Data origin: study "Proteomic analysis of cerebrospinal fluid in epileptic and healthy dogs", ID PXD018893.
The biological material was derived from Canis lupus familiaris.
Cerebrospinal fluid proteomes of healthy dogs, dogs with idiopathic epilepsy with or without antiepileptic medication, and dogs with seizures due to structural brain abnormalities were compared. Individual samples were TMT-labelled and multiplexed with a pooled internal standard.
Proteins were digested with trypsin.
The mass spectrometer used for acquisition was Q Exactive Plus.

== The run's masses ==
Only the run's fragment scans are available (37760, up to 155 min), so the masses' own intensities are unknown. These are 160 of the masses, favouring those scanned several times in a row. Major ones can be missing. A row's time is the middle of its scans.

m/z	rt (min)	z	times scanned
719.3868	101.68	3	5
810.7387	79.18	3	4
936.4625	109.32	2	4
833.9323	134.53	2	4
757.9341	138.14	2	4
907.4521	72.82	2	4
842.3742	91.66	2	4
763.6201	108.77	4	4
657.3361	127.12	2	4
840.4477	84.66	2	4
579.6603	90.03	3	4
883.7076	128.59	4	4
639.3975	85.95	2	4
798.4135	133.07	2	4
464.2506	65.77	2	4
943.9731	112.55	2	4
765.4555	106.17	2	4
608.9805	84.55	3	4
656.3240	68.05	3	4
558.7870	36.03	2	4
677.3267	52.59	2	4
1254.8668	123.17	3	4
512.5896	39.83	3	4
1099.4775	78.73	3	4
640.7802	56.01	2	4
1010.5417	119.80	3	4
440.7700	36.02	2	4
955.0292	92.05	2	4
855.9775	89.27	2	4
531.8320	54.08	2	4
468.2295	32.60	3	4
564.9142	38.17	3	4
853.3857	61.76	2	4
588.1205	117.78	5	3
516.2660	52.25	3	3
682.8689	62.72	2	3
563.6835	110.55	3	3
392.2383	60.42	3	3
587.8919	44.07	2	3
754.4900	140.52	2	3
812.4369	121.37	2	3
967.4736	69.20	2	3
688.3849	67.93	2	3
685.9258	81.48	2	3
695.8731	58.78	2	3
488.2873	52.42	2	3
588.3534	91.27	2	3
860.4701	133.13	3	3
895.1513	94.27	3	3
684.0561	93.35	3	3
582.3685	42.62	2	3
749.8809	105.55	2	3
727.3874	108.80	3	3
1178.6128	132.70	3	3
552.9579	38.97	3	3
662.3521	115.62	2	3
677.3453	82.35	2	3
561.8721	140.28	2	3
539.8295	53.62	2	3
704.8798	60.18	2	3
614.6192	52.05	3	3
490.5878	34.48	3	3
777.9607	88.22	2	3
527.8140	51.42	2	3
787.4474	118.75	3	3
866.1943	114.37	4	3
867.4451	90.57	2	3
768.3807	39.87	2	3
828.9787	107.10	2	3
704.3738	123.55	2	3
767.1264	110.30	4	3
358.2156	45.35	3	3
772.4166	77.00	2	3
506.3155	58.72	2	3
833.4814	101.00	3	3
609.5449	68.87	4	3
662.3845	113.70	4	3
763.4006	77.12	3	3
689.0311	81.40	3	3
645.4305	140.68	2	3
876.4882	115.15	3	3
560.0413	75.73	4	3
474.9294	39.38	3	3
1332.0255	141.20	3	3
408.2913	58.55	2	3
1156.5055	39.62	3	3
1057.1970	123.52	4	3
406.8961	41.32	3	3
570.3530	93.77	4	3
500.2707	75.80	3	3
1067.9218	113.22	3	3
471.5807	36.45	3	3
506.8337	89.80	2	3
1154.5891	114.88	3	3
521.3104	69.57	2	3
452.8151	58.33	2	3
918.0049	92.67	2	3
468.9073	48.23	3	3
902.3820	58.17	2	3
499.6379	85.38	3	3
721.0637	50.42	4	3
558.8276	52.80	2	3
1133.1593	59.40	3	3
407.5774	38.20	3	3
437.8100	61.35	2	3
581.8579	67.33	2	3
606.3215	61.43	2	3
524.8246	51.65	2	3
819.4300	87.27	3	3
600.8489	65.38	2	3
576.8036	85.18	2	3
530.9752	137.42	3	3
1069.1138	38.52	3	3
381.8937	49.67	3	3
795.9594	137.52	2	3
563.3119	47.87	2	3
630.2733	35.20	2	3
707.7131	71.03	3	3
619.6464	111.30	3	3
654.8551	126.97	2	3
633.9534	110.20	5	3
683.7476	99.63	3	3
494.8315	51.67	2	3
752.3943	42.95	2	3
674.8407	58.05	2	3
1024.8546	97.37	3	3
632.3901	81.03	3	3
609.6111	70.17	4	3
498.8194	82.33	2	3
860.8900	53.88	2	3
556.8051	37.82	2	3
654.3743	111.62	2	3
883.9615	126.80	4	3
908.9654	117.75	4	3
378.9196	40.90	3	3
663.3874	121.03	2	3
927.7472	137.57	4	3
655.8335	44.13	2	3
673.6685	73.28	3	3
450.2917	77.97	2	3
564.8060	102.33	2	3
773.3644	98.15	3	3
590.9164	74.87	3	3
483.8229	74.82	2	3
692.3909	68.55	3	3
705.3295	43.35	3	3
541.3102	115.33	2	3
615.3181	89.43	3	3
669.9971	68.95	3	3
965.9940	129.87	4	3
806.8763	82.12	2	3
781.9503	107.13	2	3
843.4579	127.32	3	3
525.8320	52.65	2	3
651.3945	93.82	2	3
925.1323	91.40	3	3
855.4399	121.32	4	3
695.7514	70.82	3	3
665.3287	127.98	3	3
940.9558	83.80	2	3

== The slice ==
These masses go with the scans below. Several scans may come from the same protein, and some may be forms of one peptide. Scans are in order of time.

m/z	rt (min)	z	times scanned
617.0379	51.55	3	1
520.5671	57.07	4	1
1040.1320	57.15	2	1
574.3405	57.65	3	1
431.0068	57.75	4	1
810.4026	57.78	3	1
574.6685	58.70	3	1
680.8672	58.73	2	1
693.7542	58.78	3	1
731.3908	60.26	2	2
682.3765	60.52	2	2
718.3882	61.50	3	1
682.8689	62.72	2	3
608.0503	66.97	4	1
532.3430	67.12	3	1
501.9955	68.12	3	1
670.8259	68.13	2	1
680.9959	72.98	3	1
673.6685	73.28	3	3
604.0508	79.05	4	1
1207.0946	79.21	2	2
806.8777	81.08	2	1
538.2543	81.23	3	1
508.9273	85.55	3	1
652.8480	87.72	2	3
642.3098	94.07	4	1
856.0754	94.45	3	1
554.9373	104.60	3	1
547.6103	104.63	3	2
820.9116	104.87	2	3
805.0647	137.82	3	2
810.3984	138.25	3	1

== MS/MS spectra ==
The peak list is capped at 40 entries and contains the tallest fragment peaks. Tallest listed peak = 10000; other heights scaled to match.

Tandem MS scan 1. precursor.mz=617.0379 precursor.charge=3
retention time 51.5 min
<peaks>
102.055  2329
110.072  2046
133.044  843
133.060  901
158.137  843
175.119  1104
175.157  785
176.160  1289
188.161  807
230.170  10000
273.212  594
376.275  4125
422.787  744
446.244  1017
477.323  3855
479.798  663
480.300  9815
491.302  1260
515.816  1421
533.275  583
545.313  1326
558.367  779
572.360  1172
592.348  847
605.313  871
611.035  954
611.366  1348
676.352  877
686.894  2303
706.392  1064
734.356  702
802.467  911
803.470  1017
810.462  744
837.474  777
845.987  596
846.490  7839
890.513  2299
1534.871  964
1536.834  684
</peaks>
Fragment annotation:
376.275: y1
477.323: y2
592.348: y3
706.392: y4
890.513: y6
422.787: b3++
480.300: b4++
515.816: b5++
572.360: b6++
686.894: b8++
611.035: prec-H2O+++
611.366: prec-NH3+++
102.055: imm. E
230.170: intact tag
Best candidate: [TMT6plex]-KK[TMT6plex]EDALNDTK[TMT6plex]
Est. probability: 90%
Alternative assignments: K[TMT6plex]K[TMT6plex]EDALNDTK[TMT6plex] 10%
Protein: Clusterin (CLU, P25473)

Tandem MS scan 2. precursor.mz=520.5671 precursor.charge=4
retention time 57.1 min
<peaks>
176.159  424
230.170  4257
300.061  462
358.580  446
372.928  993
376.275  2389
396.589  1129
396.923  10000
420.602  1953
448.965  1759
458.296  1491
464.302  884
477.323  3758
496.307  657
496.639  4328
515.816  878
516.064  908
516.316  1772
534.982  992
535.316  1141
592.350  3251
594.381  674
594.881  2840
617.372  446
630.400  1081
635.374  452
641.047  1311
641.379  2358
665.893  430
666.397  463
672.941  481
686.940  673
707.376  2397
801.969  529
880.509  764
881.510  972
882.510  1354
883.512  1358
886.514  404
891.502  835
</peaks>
Against scan 1, this peptide measures about 230.15 Da heavier. Shared peaks include that scan's y1, y2 and y3. Moved by the same mass, divided by the ion's charge: scan 1's b8++ to 801.969.
Fragment annotation:
376.275: y1
477.323: y2
592.350: y3
707.376: y4
891.502: y6
358.580: b3+++
594.881: b4++
396.923: b4+++
630.400: b5++
420.602: b5+++
686.940: b6++
458.296: b6+++
496.639: b7+++
801.969: b8++
534.982: b8+++
516.064: prec-H2O++++
230.170: intact tag
516.316: prec-H2O++++ isotope
535.316: b8+++ isotope
Best candidate: [TMT6plex]-K[TMT6plex]K[TMT6plex]EDALN[Deamidated]DTK[TMT6plex]
Est. probability: 99%
Alternative assignments: -
Protein: Clusterin (CLU, P25473)

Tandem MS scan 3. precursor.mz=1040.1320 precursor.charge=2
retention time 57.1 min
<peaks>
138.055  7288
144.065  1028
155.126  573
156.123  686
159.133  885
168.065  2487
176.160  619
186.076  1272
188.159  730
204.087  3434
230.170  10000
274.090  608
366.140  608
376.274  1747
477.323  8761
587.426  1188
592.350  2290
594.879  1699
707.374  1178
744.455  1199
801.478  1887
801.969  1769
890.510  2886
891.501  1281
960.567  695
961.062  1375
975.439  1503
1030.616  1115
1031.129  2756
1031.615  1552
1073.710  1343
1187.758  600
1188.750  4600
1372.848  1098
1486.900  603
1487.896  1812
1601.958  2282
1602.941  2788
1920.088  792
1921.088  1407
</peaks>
The same neutral mass as scan 2, at another charge and at about the same time. Shared peaks include scan 2's b8++, y1, y2, y3, y4 and y6.
Fragment annotation:
376.274: y1
477.323: y2
592.350: y3
707.374: y4
891.501: y6
587.426: b1
1073.710: b3
1188.750: b4
1487.896: b7
744.455: b7++
1602.941: b8
801.969: b8++
1031.129: prec-H2O++
1031.615: prec-NH3++
230.170: intact tag
Best candidate: [TMT6plex]-K[TMT6plex]K[TMT6plex]EDALN[Deamidated]DTK[TMT6plex]
Est. probability: 99%
Alternative assignments: -
Protein: Clusterin (CLU, P25473)

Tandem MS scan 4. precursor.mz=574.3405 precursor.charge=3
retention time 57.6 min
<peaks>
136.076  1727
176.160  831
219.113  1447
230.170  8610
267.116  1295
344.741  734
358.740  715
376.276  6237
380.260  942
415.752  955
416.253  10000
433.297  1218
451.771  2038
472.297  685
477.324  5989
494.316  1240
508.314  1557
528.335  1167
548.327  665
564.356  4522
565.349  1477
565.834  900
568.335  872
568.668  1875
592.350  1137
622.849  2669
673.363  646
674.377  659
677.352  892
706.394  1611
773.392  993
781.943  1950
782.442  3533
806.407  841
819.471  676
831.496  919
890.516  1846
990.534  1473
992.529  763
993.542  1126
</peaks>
Compared with scan 1, the neutral mass is about 128.09 Da lighter. Shared peaks include scan 1's y1, y2, y3, y4 and y6. Moved by the same mass, divided by the ion's charge: that scan's b3++ to 358.740 (b2++ here), b4++ to 416.253 (b3++ here), b5++ to 451.771 (b4++ here), b6++ to 508.314 (b5++ here), b8++ to 622.849 (b7++ here).
Fragment annotation:
376.276: y1
477.324: y2
592.350: y3
706.394: y4
819.471: y5
890.516: y6
358.740: b2++
831.496: b3
416.253: b3++
451.771: b4++
508.314: b5++
622.849: b7++
568.335: prec-H2O+++
568.668: prec-NH3+++
230.170: intact tag
Best candidate: [TMT6plex]-K[TMT6plex]EDALNDTK[TMT6plex]
Est. probability: 99%
Alternative assignments: -
Protein: Clusterin (CLU, P25473)

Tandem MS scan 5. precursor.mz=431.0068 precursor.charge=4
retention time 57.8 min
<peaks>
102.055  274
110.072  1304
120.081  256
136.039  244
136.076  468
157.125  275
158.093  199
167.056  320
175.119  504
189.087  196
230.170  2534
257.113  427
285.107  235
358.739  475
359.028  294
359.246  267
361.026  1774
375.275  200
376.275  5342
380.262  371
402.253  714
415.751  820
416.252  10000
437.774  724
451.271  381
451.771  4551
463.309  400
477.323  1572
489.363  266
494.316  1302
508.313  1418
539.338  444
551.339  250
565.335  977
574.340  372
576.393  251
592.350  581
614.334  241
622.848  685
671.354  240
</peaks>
Same neutral mass as scan 4, in a different charge state and at about the same time. Shared peaks include that scan's b2++, b3++, b4++, b5++, b7++, y1, y2 and y3.
Fragment annotation:
376.275: y1
477.323: y2
592.350: y3
358.739: b2++
416.252: b3++
451.771: b4++
508.313: b5++
565.335: b6++
622.848: b7++
359.246: y1-NH3
574.340: y3-H2O
614.334: b7-NH3++
102.055: imm. E
230.170: intact tag
Best candidate: [TMT6plex]-K[TMT6plex]EDALNDTK[TMT6plex]
Est. probability: 99%
Alternative assignments: -
Protein: Clusterin (CLU, P25473)

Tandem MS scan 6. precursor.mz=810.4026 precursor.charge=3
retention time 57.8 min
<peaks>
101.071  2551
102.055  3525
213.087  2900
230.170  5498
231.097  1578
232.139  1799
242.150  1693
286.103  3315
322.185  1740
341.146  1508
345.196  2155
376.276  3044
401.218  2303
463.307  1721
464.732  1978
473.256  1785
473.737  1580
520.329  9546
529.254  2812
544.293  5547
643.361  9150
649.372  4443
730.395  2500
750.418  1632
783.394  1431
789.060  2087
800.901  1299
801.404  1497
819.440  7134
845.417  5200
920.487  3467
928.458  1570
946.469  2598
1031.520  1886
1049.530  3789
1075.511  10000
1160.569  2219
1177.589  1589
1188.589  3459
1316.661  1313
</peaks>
Fragment annotation:
376.276: y1
463.307: y2
520.329: y3
649.372: y4
750.418: y5
345.196: b1
473.256: b2
544.293: b3
643.361: b4
730.395: b5
845.417: b6
946.469: b7
1075.511: b8
1188.589: b9
1316.661: b10
819.440: y6-H2O
920.487: y7-CH4SO
1049.530: y8-CH4SO
1177.589: y9-CH4SO
928.458: b7-H2O
789.060: prec-CH4SO+++
213.087: internal TE-H2O
231.097: internal TE
242.150: internal LQ
101.071: imm. Q
102.055: imm. E
230.170: intact tag
Best candidate: [TMT6plex]-DQAVSDTELQEM[Oxidation]STEGSK[TMT6plex]
Est. probability: 90%
Alternative assignments: -
Protein: Clusterin (CLU, P25473)

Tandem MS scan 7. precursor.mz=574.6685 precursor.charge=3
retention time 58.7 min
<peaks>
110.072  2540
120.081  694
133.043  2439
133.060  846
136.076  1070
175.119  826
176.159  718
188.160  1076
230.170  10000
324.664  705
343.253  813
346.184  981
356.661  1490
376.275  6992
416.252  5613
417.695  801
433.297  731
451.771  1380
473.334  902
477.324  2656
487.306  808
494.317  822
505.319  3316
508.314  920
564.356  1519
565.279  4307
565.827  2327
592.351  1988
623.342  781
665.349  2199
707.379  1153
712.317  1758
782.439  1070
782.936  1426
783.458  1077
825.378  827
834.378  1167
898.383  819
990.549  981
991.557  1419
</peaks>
Relative to scan 4, this peptide measures about 0.98 Da heavier. Shared peaks include that scan's b3++, b4++, b5++, y1, y2 and y3. Shifted by that mass, divided by the ion's charge: that scan's b7++ to 623.342, y4 to 707.379.
Fragment annotation:
376.275: y1
477.324: y2
592.351: y3
707.379: y4
416.252: b3++
451.771: b4++
508.314: b5++
565.827: b6++
623.342: b7++
665.349: b8-NH3++
230.170: intact tag
Best candidate: [TMT6plex]-K[TMT6plex]EDALN[Deamidated]DTK[TMT6plex]
Est. probability: 99%
Alternative assignments: -
Protein: Clusterin (CLU, P25473)

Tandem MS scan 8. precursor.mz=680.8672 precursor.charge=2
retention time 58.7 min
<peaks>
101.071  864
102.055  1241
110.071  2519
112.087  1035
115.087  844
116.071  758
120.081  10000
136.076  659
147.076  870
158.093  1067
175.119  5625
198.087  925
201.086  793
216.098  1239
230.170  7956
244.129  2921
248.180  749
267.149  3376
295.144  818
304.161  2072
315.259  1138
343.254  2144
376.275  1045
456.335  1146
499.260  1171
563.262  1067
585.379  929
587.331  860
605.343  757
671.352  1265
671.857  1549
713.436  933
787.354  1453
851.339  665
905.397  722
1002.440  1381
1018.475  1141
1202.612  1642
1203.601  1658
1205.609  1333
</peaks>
Fragment annotation:
175.119: y1
304.161: y2
905.397: y7
1018.475: y8
343.254: b1
456.335: b2
585.379: b3
713.436: b4
158.093: y1-NH3
315.259: a1
671.857: prec-H2O++
101.071: imm. Q
102.055: imm. E
112.087: imm. R-NH3
230.170: intact tag
Best candidate: [TMT6plex]-LIEQTNEER
Est. probability: 99%
Alternative assignments: -
Protein: Clusterin (CLU, P25473)

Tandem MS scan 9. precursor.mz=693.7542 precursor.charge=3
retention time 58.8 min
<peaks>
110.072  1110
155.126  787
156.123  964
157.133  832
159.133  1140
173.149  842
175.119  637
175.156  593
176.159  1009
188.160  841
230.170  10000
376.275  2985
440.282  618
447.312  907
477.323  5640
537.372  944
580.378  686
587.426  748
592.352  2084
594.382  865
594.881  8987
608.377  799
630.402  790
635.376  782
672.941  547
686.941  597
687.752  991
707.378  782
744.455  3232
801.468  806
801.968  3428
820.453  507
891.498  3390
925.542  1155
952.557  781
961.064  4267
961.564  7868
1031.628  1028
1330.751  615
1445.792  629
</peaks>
Same neutral mass as scan 2, in a different charge state, but 2 min later. Shared peaks include that scan's b5++, b6++, b8++, y1, y2, y3, y4 and y6.
Fragment annotation:
376.275: y1
477.323: y2
592.352: y3
707.378: y4
820.453: y5
891.498: y6
587.426: b1
537.372: b3++
594.881: b4++
630.402: b5++
686.941: b6++
744.455: b7++
801.968: b8++
687.752: prec-H2O+++
230.170: intact tag
Best candidate: [TMT6plex]-K[TMT6plex]K[TMT6plex]EDALN[Deamidated]DTK[TMT6plex]
Est. probability: 99%
Alternative assignments: -
Protein: Clusterin (CLU, P25473)

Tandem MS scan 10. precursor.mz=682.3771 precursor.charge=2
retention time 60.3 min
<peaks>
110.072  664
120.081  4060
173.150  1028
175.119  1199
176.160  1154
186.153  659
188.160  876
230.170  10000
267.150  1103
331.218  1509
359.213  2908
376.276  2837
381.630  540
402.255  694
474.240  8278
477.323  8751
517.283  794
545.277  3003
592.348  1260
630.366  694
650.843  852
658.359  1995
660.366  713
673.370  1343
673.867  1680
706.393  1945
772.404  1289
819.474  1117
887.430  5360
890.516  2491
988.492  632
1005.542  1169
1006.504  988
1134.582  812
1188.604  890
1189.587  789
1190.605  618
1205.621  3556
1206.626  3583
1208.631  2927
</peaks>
Against scan 5, the neutral mass is about 357.26 Da lighter. The peaks in common include scan 5's y1, y2 and y3.
Fragment annotation:
376.276: y1
477.323: y2
592.348: y3
706.393: y4
819.474: y5
890.516: y6
1005.542: y7
359.213: b1
474.240: b2
545.277: b3
658.359: b4
772.404: b5
887.430: b6
331.218: a1
517.283: a3
630.366: a4
673.370: prec-H2O++
673.867: prec-NH3++
230.170: intact tag
Best candidate: [TMT6plex]-EDALNDTK[TMT6plex]
Est. probability: 99%
Alternative assignments: -
Protein: Clusterin (CLU, P25473)

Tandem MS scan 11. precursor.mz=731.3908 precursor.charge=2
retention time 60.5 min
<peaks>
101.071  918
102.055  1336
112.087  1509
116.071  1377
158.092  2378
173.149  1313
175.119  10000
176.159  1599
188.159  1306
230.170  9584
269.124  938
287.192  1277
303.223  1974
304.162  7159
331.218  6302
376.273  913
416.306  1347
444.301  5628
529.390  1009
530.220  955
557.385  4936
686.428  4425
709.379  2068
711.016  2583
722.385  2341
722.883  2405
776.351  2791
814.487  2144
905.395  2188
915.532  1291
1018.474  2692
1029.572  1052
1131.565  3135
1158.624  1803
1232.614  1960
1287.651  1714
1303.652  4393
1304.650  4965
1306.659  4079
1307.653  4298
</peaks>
Against scan 8, the neutral mass is about 101.05 Da heavier. Recurring here: that scan's y1, y2, y7 and y8. Shifted by that mass: scan 8's b1 to 444.301 (b2 here), b2 to 557.385 (b3 here), b3 to 686.428 (b4 here), b4 to 814.487 (b5 here).
Fragment annotation:
175.119: y1
304.162: y2
776.351: y6
905.395: y7
1018.474: y8
1131.565: y9
331.218: b1
444.301: b2
557.385: b3
686.428: b4
814.487: b5
915.532: b6
1029.572: b7
1158.624: b8
1287.651: b9
158.092: y1-NH3
530.220: y4-NH3
303.223: a1
416.306: a2
529.390: a3
722.385: prec-H2O++
722.883: prec-NH3++
101.071: imm. Q
102.055: imm. E
112.087: imm. R-NH3
230.170: intact tag
Best candidate: [TMT6plex]-TLIEQTNEER
Est. probability: 99%
Alternative assignments: -
Protein: Clusterin (CLU, P25473)

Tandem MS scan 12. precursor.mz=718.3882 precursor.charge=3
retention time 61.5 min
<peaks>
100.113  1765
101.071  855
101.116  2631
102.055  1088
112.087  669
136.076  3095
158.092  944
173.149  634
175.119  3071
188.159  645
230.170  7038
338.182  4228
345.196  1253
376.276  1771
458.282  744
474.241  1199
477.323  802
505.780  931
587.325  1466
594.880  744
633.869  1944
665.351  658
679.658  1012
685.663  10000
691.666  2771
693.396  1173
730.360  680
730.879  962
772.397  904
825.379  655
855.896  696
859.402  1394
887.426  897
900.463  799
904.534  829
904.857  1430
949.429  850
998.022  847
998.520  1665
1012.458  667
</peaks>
Compared with scan 10, the neutral mass is about 789.40 Da heavier. Recurring here: that scan's b2, b5, b6, y1 and y2.
Fragment annotation:
376.276: y1
477.323: y2
693.396: y4
633.869: y7++
474.241: b2
772.397: b5
887.426: b6
730.879: b9++
102.055: imm. E
230.170: intact tag
Best candidate: [TMT6plex]-EDALNDTK[TMT6plex]DSETK[TMT6plex]
Est. probability: 85%
Alternative assignments: -
Protein: Clusterin (CLU, P25473)

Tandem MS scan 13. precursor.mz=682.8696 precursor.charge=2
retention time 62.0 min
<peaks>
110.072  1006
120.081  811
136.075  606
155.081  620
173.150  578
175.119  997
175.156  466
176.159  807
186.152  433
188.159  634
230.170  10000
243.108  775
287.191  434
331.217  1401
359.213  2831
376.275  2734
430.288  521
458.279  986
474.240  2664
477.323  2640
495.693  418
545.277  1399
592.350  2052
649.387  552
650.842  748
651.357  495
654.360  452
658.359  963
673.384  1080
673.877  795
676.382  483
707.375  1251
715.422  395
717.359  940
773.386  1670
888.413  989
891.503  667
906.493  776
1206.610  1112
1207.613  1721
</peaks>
Against scan 10, the neutral mass is about 0.98 Da heavier. The peaks in common include scan 10's b1, b2, b3, b4, y1, y2 and y3. Shifted by that mass: that scan's b5 to 773.386, b6 to 888.413, y4 to 707.375, y6 to 891.503.
Fragment annotation:
376.275: y1
477.323: y2
592.350: y3
707.375: y4
891.503: y6
359.213: b1
474.240: b2
545.277: b3
658.359: b4
773.386: b5
888.413: b6
331.217: a1
230.170: intact tag
Best candidate: [TMT6plex]-EDALN[Deamidated]DTK[TMT6plex]
Est. probability: 99%
Alternative assignments: -
Protein: Clusterin (CLU, P25473)

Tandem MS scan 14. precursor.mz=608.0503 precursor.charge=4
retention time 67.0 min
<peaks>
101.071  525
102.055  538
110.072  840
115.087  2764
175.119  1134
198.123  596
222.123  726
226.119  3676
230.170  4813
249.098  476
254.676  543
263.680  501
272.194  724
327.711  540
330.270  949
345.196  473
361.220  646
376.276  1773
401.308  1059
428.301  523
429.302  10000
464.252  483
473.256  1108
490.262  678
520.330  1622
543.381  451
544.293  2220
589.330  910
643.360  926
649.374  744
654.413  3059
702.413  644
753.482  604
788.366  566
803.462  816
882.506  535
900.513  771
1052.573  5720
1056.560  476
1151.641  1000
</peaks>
Same neutral mass as scan 6, at another charge, but 9 min later. The peaks in common include that scan's b1, b2, b3, b4, y1, y3 and y4.
Fragment annotation:
376.276: y1
520.330: y3
649.374: y4
345.196: b1
473.256: b2
544.293: b3
643.360: b4
101.071: imm. Q
102.055: imm. E
230.170: intact tag
Best candidate: [TMT6plex]-DQAVSDTELQEM[Oxidation]STEGSK[TMT6plex]
Est. probability: 90%
Alternative assignments: -
Protein: Clusterin (CLU, P25473)

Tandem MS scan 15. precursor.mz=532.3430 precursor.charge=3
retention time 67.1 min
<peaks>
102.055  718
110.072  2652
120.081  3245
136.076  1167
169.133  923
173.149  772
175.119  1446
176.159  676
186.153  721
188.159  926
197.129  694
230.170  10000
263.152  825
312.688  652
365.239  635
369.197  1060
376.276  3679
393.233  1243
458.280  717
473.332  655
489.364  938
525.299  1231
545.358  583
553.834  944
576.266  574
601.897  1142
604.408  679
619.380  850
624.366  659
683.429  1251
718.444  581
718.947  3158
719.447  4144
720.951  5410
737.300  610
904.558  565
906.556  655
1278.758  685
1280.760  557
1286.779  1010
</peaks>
Fragment annotation:
376.276: y1
489.364: y2
545.358: y5++
601.897: y6++
393.233: b1
553.834: b5++
365.239: a1
102.055: imm. E
136.076: imm. Y
230.170: intact tag
Best candidate: [TMT6plex]-YINK[TMT6plex]EIK[TMT6plex]
Est. probability: 95%
Alternative assignments: -
Protein: Clusterin (CLU, P25473)

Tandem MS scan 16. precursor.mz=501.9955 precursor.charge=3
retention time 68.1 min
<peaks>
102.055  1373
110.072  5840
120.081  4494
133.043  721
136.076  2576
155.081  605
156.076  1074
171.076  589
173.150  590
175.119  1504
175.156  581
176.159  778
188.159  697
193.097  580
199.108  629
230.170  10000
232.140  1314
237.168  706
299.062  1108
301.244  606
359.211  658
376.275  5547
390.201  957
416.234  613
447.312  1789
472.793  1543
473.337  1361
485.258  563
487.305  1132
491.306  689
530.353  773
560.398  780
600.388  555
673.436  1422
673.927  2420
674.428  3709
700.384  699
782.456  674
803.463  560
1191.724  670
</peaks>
Fragment annotation:
376.275: y1
560.398: y3
359.211: b1
472.793: b4++
102.055: imm. E
230.170: intact tag
Best candidate: [TMT6plex]-EIK[TMT6plex]N[Deamidated]ALK[TMT6plex]
Est. probability: 30%
Alternative assignments: -
Protein: Clusterin (CLU, P25473), if the peptide is right

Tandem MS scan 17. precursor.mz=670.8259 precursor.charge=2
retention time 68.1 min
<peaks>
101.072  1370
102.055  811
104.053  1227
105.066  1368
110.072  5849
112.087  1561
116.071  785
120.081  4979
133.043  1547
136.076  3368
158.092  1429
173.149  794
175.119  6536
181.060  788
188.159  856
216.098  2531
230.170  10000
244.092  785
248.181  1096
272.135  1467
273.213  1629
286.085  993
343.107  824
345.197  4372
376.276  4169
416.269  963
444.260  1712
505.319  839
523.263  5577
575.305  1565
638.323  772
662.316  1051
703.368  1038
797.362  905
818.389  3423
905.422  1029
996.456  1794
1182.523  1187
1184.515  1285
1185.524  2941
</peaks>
Fragment annotation:
175.119: y1
523.263: y4
996.456: y8
345.197: b1
444.260: b2
575.305: b3
703.368: b4
818.389: b5
905.422: b6
158.092: y1-NH3
272.135: y2-NH3
416.269: a2
662.316: prec-NH3++
216.098: internal QD-CO
244.092: internal QD
101.072: imm. Q
104.053: imm. M
112.087: imm. R-NH3
120.081: imm. F
230.170: intact tag
Best candidate: [TMT6plex]-DVMQDSFNR
Est. probability: 99%
Alternative assignments: -
Protein: Clusterin (CLU, P25473)

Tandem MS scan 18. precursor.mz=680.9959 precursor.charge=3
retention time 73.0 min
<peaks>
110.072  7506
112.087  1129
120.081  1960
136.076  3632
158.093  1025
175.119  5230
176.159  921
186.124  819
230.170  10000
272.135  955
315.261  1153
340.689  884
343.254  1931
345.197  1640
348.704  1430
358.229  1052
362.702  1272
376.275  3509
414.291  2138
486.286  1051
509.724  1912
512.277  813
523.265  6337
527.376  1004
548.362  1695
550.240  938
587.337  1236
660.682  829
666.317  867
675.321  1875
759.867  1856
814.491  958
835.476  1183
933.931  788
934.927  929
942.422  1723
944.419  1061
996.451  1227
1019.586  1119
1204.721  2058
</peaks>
Relative to scan 17, this peptide measures about 700.33 Da heavier. Recurring here: that scan's y1, y4 and y8.
Fragment annotation:
175.119: y1
523.265: y4
996.451: y8
358.229: b1
486.286: b2
587.337: b3
362.702: b4++
759.867: b11++
933.931: b14++
158.093: y1-NH3
272.135: y2-NH3
675.321: prec-NH3+++
110.072: imm. H
112.087: imm. R-NH3
120.081: imm. F
230.170: intact tag
Best candidate: [TMT6plex]-QQTHALDVMQDSFNR plus a sodium ion in place of a proton (+21.982 Da), site not determined
Est. probability: 90%
Alternative assignments: -
Protein: Clusterin (CLU, P25473)

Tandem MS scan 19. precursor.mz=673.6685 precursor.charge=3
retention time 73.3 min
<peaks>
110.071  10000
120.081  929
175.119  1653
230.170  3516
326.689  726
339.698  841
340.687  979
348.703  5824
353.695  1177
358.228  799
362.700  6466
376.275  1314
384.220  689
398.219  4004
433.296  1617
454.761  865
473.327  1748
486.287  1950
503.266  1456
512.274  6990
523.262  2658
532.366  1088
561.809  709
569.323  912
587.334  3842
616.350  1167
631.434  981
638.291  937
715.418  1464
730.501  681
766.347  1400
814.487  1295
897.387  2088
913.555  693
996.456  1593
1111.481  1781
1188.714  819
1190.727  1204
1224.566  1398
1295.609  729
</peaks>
Compared with scan 18, the neutral mass is about 21.98 Da lighter. Shared peaks include scan 18's b1, b2, b3, b4++, y1, y4 and y8.
Fragment annotation:
175.119: y1
523.262: y4
638.291: y5
766.347: y6
897.387: y7
996.456: y8
1111.481: y9
1224.566: y10
1295.609: y11
358.228: b1
486.287: b2
587.334: b3
362.700: b4++
398.219: b5++
454.761: b6++
512.274: b7++
561.809: b8++
569.323: b3-H2O
353.695: b4-H2O++
503.266: b7-H2O++
110.071: imm. H
120.081: imm. F
230.170: intact tag
Best candidate: [TMT6plex]-QQTHALDVMQDSFNR
Est. probability: 99%
Alternative assignments: -
Protein: Clusterin (CLU, P25473)

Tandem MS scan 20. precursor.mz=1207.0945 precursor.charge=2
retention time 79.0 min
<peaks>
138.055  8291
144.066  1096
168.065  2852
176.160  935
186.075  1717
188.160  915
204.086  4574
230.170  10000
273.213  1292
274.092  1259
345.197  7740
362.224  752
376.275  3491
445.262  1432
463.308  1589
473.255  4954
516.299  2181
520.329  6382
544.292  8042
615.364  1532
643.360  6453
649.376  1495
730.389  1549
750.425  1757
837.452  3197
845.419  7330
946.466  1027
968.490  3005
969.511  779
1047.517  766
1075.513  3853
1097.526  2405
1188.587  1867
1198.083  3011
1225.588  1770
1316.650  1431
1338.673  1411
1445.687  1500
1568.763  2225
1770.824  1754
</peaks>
Relative to scan 14, the neutral mass is about 16.00 Da lighter. Recurring here: scan 14's b1, b2, b3, b4, y1, y3 and y4.
Fragment annotation:
376.275: y1
463.308: y2
520.329: y3
649.376: y4
750.425: y5
837.452: y6
968.490: y7
1097.526: y8
1225.588: y9
1338.673: y10
1568.763: y12
1770.824: y14
345.197: b1
473.255: b2
544.292: b3
643.360: b4
730.389: b5
845.419: b6
946.466: b7
1075.513: b8
1188.587: b9
1316.650: b10
1445.687: b11
445.262: a2
516.299: a3
615.364: a4
1047.517: a8
1198.083: prec-H2O++
230.170: intact tag
Best candidate: [TMT6plex]-DQAVSDTELQEMSTEGSK[TMT6plex]
Est. probability: 99%
Alternative assignments: -
Protein: Clusterin (CLU, P25473)

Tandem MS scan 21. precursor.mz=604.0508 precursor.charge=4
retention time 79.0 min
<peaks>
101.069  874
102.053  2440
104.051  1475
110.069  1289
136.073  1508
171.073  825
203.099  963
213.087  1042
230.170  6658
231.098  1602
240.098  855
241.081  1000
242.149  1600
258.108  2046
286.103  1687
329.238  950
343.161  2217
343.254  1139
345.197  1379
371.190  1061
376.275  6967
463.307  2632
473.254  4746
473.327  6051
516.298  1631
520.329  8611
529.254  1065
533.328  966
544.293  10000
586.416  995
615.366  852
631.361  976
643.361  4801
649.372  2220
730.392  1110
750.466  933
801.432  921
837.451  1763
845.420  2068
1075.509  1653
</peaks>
Same neutral mass as scan 20, in a different charge state and at about the same time. Recurring here: scan 20's b5, b6, b8, y1, y2, y3, y4 and y6.
Fragment annotation:
376.275: y1
463.307: y2
520.329: y3
649.372: y4
837.451: y6
345.197: b1
473.254: b2
544.293: b3
643.361: b4
730.392: b5
845.420: b6
1075.509: b8
631.361: y4-H2O
516.298: a3
615.366: a4
213.087: internal TE-H2O
231.098: internal TE
240.098: internal QE-H2O
242.149: internal LQ
258.108: internal QE
371.190: internal ELQ
104.051: imm. M
230.170: intact tag
Best candidate: [TMT6plex]-DQAVSDTELQEMSTEGSK[TMT6plex]
Est. probability: 99%
Alternative assignments: -
Protein: Clusterin (CLU, P25473)

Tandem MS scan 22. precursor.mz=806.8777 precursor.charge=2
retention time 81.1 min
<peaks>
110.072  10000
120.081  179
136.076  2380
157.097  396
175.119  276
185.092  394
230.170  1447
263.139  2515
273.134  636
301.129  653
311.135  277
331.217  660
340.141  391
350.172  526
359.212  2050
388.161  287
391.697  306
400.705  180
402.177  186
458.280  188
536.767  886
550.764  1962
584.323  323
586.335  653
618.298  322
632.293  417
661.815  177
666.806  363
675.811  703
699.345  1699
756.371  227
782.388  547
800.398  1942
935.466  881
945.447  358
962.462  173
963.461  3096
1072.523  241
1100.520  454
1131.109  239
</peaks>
Fragment annotation:
263.139: y2
350.172: y3
359.212: b1
584.323: b3
699.345: b4
800.398: b5
963.461: b6
1100.520: b7
550.764: b7++
632.293: b8++
675.811: b9++
782.388: b5-H2O
945.447: b6-H2O
666.806: b9-H2O++
331.217: a1
935.466: a6
1072.523: a7
157.097: internal SP-CO
185.092: internal SP
273.134: internal YH-CO
301.129: internal YH
388.161: internal HYS
402.177: internal TYH
110.072: imm. H
120.081: imm. F
136.076: imm. Y
230.170: intact tag
Best candidate: [TMT6plex]-EPQDTYHYSPF
Est. probability: 99%
Alternative assignments: -
Protein: Clusterin (CLU, P25473)

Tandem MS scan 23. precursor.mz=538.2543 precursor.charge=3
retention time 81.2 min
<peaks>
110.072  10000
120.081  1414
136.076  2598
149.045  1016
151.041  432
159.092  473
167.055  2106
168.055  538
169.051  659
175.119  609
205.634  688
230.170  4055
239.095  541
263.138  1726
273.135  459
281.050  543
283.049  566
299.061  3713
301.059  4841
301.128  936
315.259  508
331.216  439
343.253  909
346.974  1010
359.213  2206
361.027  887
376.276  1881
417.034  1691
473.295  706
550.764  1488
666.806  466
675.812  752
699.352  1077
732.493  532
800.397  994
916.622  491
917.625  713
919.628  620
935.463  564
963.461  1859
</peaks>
Same neutral mass as scan 22, at another charge and at about the same time. Recurring here: that scan's b1, b4, b5, b6, b7++, b9++ and y2.
Fragment annotation:
263.138: y2
359.213: b1
699.352: b4
800.397: b5
963.461: b6
550.764: b7++
675.812: b9++
666.806: b9-H2O++
331.216: a1
935.463: a6
273.135: internal YH-CO
301.128: internal YH
110.072: imm. H
120.081: imm. F
136.076: imm. Y
230.170: intact tag
Best candidate: [TMT6plex]-EPQDTYHYSPF
Est. probability: 99%
Alternative assignments: -
Protein: Clusterin (CLU, P25473)

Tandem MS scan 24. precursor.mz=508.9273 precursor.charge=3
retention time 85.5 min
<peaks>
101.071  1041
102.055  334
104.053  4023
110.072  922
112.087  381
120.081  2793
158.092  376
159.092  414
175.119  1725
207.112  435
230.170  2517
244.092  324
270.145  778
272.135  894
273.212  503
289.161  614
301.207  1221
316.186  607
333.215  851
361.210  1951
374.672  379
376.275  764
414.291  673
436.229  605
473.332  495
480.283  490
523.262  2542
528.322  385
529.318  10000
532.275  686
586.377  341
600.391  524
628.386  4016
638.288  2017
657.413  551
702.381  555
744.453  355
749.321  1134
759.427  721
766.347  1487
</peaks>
Relative to scan 17, the neutral mass is about 184.12 Da heavier. Shared peaks include that scan's y1 and y4. Shifted by that mass: scan 17's b1 to 529.318 (b3 here), b2 to 628.386 (b4 here), b3 to 759.427 (b5 here).
Fragment annotation:
175.119: y1
289.161: y2
436.229: y3
523.262: y4
638.288: y5
766.347: y6
301.207: b1
414.291: b2
529.318: b3
628.386: b4
759.427: b5
158.092: y1-NH3
272.135: y2-NH3
749.321: y6-NH3
374.672: y6-H2O++
273.212: a1
600.391: a4
244.092: internal QD
101.071: imm. Q
104.053: imm. M
112.087: imm. R-NH3
120.081: imm. F
230.170: intact tag
Best candidate: [TMT6plex]-ALDVMQDSFNR
Est. probability: 99%
Alternative assignments: -
Protein: Clusterin (CLU, P25473)

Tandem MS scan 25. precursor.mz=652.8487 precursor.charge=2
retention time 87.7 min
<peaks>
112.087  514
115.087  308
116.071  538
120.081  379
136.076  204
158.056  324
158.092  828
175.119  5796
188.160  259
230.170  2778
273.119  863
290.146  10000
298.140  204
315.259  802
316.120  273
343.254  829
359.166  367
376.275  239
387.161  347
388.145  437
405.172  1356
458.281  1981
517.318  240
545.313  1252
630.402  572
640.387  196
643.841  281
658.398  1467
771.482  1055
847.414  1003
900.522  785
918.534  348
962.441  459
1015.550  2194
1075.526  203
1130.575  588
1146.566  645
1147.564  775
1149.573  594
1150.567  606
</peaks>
Fragment annotation:
175.119: y1
290.146: y2
405.172: y3
847.414: y7
962.441: y8
343.254: b1
458.281: b2
545.313: b3
658.398: b4
771.482: b5
900.522: b6
1015.550: b7
1130.575: b8
158.092: y1-NH3
273.119: y2-NH3
387.161: y3-H2O
388.145: y3-NH3
640.387: b4-H2O
315.259: a1
517.318: a3
630.402: a4
643.841: prec-H2O++
112.087: imm. R-NH3
230.170: intact tag
Best candidate: [TMT6plex]-IDSLLEN[Deamidated]DR
Est. probability: 99%
Alternative assignments: -
Protein: Clusterin (CLU, P25473)

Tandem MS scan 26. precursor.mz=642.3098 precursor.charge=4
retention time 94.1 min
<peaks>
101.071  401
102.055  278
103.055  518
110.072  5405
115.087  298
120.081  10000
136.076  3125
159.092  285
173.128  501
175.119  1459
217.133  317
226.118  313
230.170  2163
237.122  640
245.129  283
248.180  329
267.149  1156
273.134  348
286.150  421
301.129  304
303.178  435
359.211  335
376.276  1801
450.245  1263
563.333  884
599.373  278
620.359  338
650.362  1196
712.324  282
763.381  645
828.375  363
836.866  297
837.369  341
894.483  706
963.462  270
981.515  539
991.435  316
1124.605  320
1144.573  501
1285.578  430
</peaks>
Fragment annotation:
175.119: y1
303.178: y2
450.245: y3
563.333: y4
650.362: y5
894.483: y7
981.515: y8
1144.573: y9
1285.578: b10
836.866: b13++
286.150: y2-NH3
267.149: a2
217.133: internal PF-CO
226.118: internal PQ
245.129: internal PF
273.134: internal YH-CO
301.129: internal YH
101.071: imm. Q
102.055: imm. E
110.072: imm. H
120.081: imm. F
136.076: imm. Y
837.369: b13++ isotope
Best candidate: FFTREPQDTYHYSPFSLFQR
Est. probability: 90%
Alternative assignments: -
Protein: Clusterin (CLU, P25473)

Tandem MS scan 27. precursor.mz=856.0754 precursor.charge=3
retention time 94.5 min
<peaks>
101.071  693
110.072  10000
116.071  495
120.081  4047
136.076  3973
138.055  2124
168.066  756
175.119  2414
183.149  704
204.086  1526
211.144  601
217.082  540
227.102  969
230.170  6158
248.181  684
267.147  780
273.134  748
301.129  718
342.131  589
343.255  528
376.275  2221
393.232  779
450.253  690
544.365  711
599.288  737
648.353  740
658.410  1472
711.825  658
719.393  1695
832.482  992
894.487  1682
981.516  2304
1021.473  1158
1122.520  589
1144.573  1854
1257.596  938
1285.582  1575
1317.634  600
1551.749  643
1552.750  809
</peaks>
Same neutral mass as scan 26, at another charge and at about the same time. Recurring here: that scan's b10, y1, y7, y8 and y9.
Fragment annotation:
175.119: y1
894.487: y7
981.516: y8
1144.573: y9
1021.473: b8
1122.520: b9
1285.582: b10
711.825: b11++
267.147: a2
1257.596: a10
217.082: internal DT
227.102: internal EP
273.134: internal YH-CO
301.129: internal YH
101.071: imm. Q
110.072: imm. H
120.081: imm. F
136.076: imm. Y
Best candidate: FFTREPQDTYHYSPFSLFQR
Est. probability: 90%
Alternative assignments: -
Protein: Clusterin (CLU, P25473)

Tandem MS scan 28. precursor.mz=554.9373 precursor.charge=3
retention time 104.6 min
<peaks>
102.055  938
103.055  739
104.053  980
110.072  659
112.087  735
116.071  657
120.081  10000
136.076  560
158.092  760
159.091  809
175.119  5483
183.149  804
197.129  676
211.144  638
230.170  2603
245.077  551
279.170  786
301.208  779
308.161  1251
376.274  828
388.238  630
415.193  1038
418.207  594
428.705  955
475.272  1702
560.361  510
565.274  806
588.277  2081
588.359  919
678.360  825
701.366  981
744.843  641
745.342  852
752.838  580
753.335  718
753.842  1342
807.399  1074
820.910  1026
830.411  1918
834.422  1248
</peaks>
Fragment annotation:
175.119: y1
418.207: y3
565.274: y4
678.360: y5
415.193: y6++
301.208: b1
388.238: b2
475.272: b3
588.359: b4
834.422: b6
158.092: y1-NH3
560.361: a4
104.053: imm. M
112.087: imm. R-NH3
120.081: imm. F
230.170: intact tag
Best candidate: [TMT6plex]-ASSIMDELFQDR plus a sodium ion in place of a proton (+21.982 Da), site not determined
Est. probability: 90%
Alternative assignments: -
Protein: Clusterin (CLU, P25473)

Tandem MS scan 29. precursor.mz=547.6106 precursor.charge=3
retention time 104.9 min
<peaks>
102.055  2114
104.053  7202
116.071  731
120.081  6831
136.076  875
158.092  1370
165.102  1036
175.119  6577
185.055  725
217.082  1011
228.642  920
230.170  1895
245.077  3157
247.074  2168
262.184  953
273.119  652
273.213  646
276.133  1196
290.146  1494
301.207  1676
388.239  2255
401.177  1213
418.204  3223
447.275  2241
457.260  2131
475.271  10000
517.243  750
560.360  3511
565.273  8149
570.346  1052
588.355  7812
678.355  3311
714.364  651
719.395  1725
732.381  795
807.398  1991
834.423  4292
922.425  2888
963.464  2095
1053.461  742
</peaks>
Relative to scan 28, this peptide measures about 21.98 Da lighter. The peaks in common include that scan's b2, b3, b4, b6, y1, y3, y4 and y5.
Fragment annotation:
175.119: y1
290.146: y2
418.204: y3
565.273: y4
678.355: y5
807.398: y6
922.425: y7
1053.461: y8
301.207: b1
388.239: b2
475.271: b3
588.355: b4
719.395: b5
834.423: b6
963.464: b7
158.092: y1-NH3
273.119: y2-NH3
401.177: y3-NH3
457.260: b3-H2O
570.346: b4-H2O
273.213: a1
447.275: a3
560.360: a4
217.082: internal DE-CO
245.077: internal DE
247.074: internal MD
276.133: internal FQ
102.055: imm. E
104.053: imm. M
120.081: imm. F
230.170: intact tag
Best candidate: [TMT6plex]-ASSIMDELFQDR
Est. probability: 99%
Alternative assignments: -
Protein: Clusterin (CLU, P25473)

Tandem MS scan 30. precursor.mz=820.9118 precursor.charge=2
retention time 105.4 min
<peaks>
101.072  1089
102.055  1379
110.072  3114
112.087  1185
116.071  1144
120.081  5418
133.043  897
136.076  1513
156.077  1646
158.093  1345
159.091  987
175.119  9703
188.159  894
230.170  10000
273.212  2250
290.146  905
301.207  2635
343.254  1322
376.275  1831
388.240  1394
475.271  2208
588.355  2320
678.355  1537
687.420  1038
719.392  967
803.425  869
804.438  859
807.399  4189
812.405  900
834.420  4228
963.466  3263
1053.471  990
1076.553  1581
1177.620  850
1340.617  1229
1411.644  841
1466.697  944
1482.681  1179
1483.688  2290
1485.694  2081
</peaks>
The same neutral mass as scan 29, in a different charge state. Recurring here: scan 29's b5, b6, b7, y1, y2, y5, y6 and y8.
Fragment annotation:
175.119: y1
290.146: y2
678.355: y5
807.399: y6
1053.471: y8
1340.617: y11
301.207: b1
388.240: b2
475.271: b3
588.355: b4
719.392: b5
834.420: b6
963.466: b7
1076.553: b8
1466.697: b11
158.093: y1-NH3
273.212: a1
812.405: prec-NH3++
101.072: imm. Q
102.055: imm. E
112.087: imm. R-NH3
120.081: imm. F
230.170: intact tag
Best candidate: [TMT6plex]-ASSIMDELFQDR
Est. probability: 99%
Alternative assignments: -
Protein: Clusterin (CLU, P25473)

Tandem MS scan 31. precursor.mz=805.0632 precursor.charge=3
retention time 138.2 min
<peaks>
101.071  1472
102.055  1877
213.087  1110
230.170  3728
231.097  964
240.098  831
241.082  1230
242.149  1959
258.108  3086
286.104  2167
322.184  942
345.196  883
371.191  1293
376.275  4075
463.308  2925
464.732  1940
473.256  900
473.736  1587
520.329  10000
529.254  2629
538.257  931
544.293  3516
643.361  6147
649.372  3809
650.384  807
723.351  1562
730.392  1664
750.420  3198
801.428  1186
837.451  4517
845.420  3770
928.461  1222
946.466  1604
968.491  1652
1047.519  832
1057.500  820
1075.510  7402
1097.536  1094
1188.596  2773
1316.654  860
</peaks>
Same neutral mass as scan 21, at another charge, but 59 min later. Recurring here: scan 21's b5, b6, b8, y1, y2, y3, y4 and y6.
Fragment annotation:
376.275: y1
463.308: y2
520.329: y3
649.372: y4
750.420: y5
837.451: y6
968.491: y7
1097.536: y8
345.196: b1
473.256: b2
544.293: b3
643.361: b4
730.392: b5
845.420: b6
946.466: b7
1075.510: b8
1188.596: b9
1316.654: b10
928.461: b7-H2O
1057.500: b8-H2O
1047.519: a8
213.087: internal TE-H2O
231.097: internal TE
240.098: internal QE-H2O
242.149: internal LQ
258.108: internal QE
371.191: internal ELQ
101.071: imm. Q
102.055: imm. E
230.170: intact tag
Best candidate: [TMT6plex]-DQAVSDTELQEMSTEGSK[TMT6plex]
Est. probability: 99%
Alternative assignments: -
Protein: Clusterin (CLU, P25473)

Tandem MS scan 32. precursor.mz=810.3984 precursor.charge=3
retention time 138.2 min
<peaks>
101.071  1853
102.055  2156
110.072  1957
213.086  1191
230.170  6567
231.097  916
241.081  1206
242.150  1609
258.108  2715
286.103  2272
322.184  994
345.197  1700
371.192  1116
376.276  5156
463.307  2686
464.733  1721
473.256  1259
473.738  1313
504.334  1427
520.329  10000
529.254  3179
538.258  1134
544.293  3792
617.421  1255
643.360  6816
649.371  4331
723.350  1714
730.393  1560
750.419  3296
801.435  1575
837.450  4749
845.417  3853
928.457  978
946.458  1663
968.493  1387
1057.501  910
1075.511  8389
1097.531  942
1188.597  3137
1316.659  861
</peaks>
The same neutral mass as scan 14, at another charge, but 71 min later. Recurring here: scan 14's b1, b2, b3, b4, y1, y3 and y4.
Fragment annotation:
376.276: y1
463.307: y2
520.329: y3
649.371: y4
750.419: y5
837.450: y6
345.197: b1
473.256: b2
544.293: b3
643.360: b4
730.393: b5
845.417: b6
1075.511: b8
1188.597: b9
1316.659: b10
928.457: b7-H2O
1057.501: b8-H2O
213.086: internal TE-H2O
231.097: internal TE
242.150: internal LQ
258.108: internal QE
371.192: internal ELQ
101.071: imm. Q
102.055: imm. E
230.170: intact tag
Best candidate: [TMT6plex]-DQAVSDTELQEM[Oxidation]STEGSK[TMT6plex]
Est. probability: 99%
Alternative assignments: -
Protein: Clusterin (CLU, P25473)

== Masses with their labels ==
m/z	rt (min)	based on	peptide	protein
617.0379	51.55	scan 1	[TMT6plex]-KK[TMT6plex]EDALNDTK[TMT6plex] (site uncertain)	CLU
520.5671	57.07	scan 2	[TMT6plex]-K[TMT6plex]K[TMT6plex]EDALN[Deamidated]DTK[TMT6plex]	CLU
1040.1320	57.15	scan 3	[TMT6plex]-K[TMT6plex]K[TMT6plex]EDALN[Deamidated]DTK[TMT6plex]	CLU
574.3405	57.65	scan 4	[TMT6plex]-K[TMT6plex]EDALNDTK[TMT6plex]	CLU
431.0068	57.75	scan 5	[TMT6plex]-K[TMT6plex]EDALNDTK[TMT6plex]	CLU
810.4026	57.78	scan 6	[TMT6plex]-DQAVSDTELQEM[Oxidation]STEGSK[TMT6plex]	CLU
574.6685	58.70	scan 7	[TMT6plex]-K[TMT6plex]EDALN[Deamidated]DTK[TMT6plex]	CLU
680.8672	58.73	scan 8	[TMT6plex]-LIEQTNEER	CLU
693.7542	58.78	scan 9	[TMT6plex]-K[TMT6plex]K[TMT6plex]EDALN[Deamidated]DTK[TMT6plex]	CLU
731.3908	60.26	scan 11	[TMT6plex]-TLIEQTNEER	CLU
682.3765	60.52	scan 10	[TMT6plex]-EDALNDTK[TMT6plex]	CLU
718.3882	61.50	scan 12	[TMT6plex]-EDALNDTK[TMT6plex]DSETK[TMT6plex]	CLU
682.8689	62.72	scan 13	[TMT6plex]-EDALN[Deamidated]DTK[TMT6plex]	CLU
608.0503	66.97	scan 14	[TMT6plex]-DQAVSDTELQEM[Oxidation]STEGSK[TMT6plex]	CLU
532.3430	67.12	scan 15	[TMT6plex]-YINK[TMT6plex]EIK[TMT6plex]	CLU
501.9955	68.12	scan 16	[TMT6plex]-EIK[TMT6plex]N[Deamidated]ALK[TMT6plex] (only a guess)	CLU, if the peptide is right
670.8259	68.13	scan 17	[TMT6plex]-DVMQDSFNR	CLU
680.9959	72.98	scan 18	[TMT6plex]-QQTHALDVMQDSFNR, carrying a sodium ion in place of a proton (+21.982 Da) at an undetermined site	CLU
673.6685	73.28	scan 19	[TMT6plex]-QQTHALDVMQDSFNR	CLU
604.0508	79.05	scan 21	[TMT6plex]-DQAVSDTELQEMSTEGSK[TMT6plex]	CLU
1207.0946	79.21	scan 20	[TMT6plex]-DQAVSDTELQEMSTEGSK[TMT6plex]	CLU
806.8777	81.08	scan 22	[TMT6plex]-EPQDTYHYSPF	CLU
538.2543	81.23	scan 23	[TMT6plex]-EPQDTYHYSPF	CLU
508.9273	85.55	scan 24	[TMT6plex]-ALDVMQDSFNR	CLU
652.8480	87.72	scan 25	[TMT6plex]-IDSLLEN[Deamidated]DR	CLU
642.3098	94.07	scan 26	FFTREPQDTYHYSPFSLFQR	CLU
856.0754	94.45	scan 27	FFTREPQDTYHYSPFSLFQR	CLU
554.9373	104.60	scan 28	[TMT6plex]-ASSIMDELFQDR plus a sodium ion in place of a proton (+21.982 Da), site not determined	CLU
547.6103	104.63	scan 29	[TMT6plex]-ASSIMDELFQDR	CLU
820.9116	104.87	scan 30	[TMT6plex]-ASSIMDELFQDR	CLU
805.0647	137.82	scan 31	[TMT6plex]-DQAVSDTELQEMSTEGSK[TMT6plex]	CLU
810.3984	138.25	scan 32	[TMT6plex]-DQAVSDTELQEM[Oxidation]STEGSK[TMT6plex]	CLU

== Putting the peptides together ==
- Scans 1, 2, 3, 4, 5, 6, 7, 8, 9, 10, 11, 12, 13, 14, 15, 17, 18, 19, 20, 21, 22, 23, 24, 25, 26, 27, 28, 29, 30, 31 and 32: 15 peptides of Clusterin (CLU, P25473). These scans cover residues 23-47, 58-67, 80-94 and 159-214 of its 445 residues. Scan 16 may belong here too.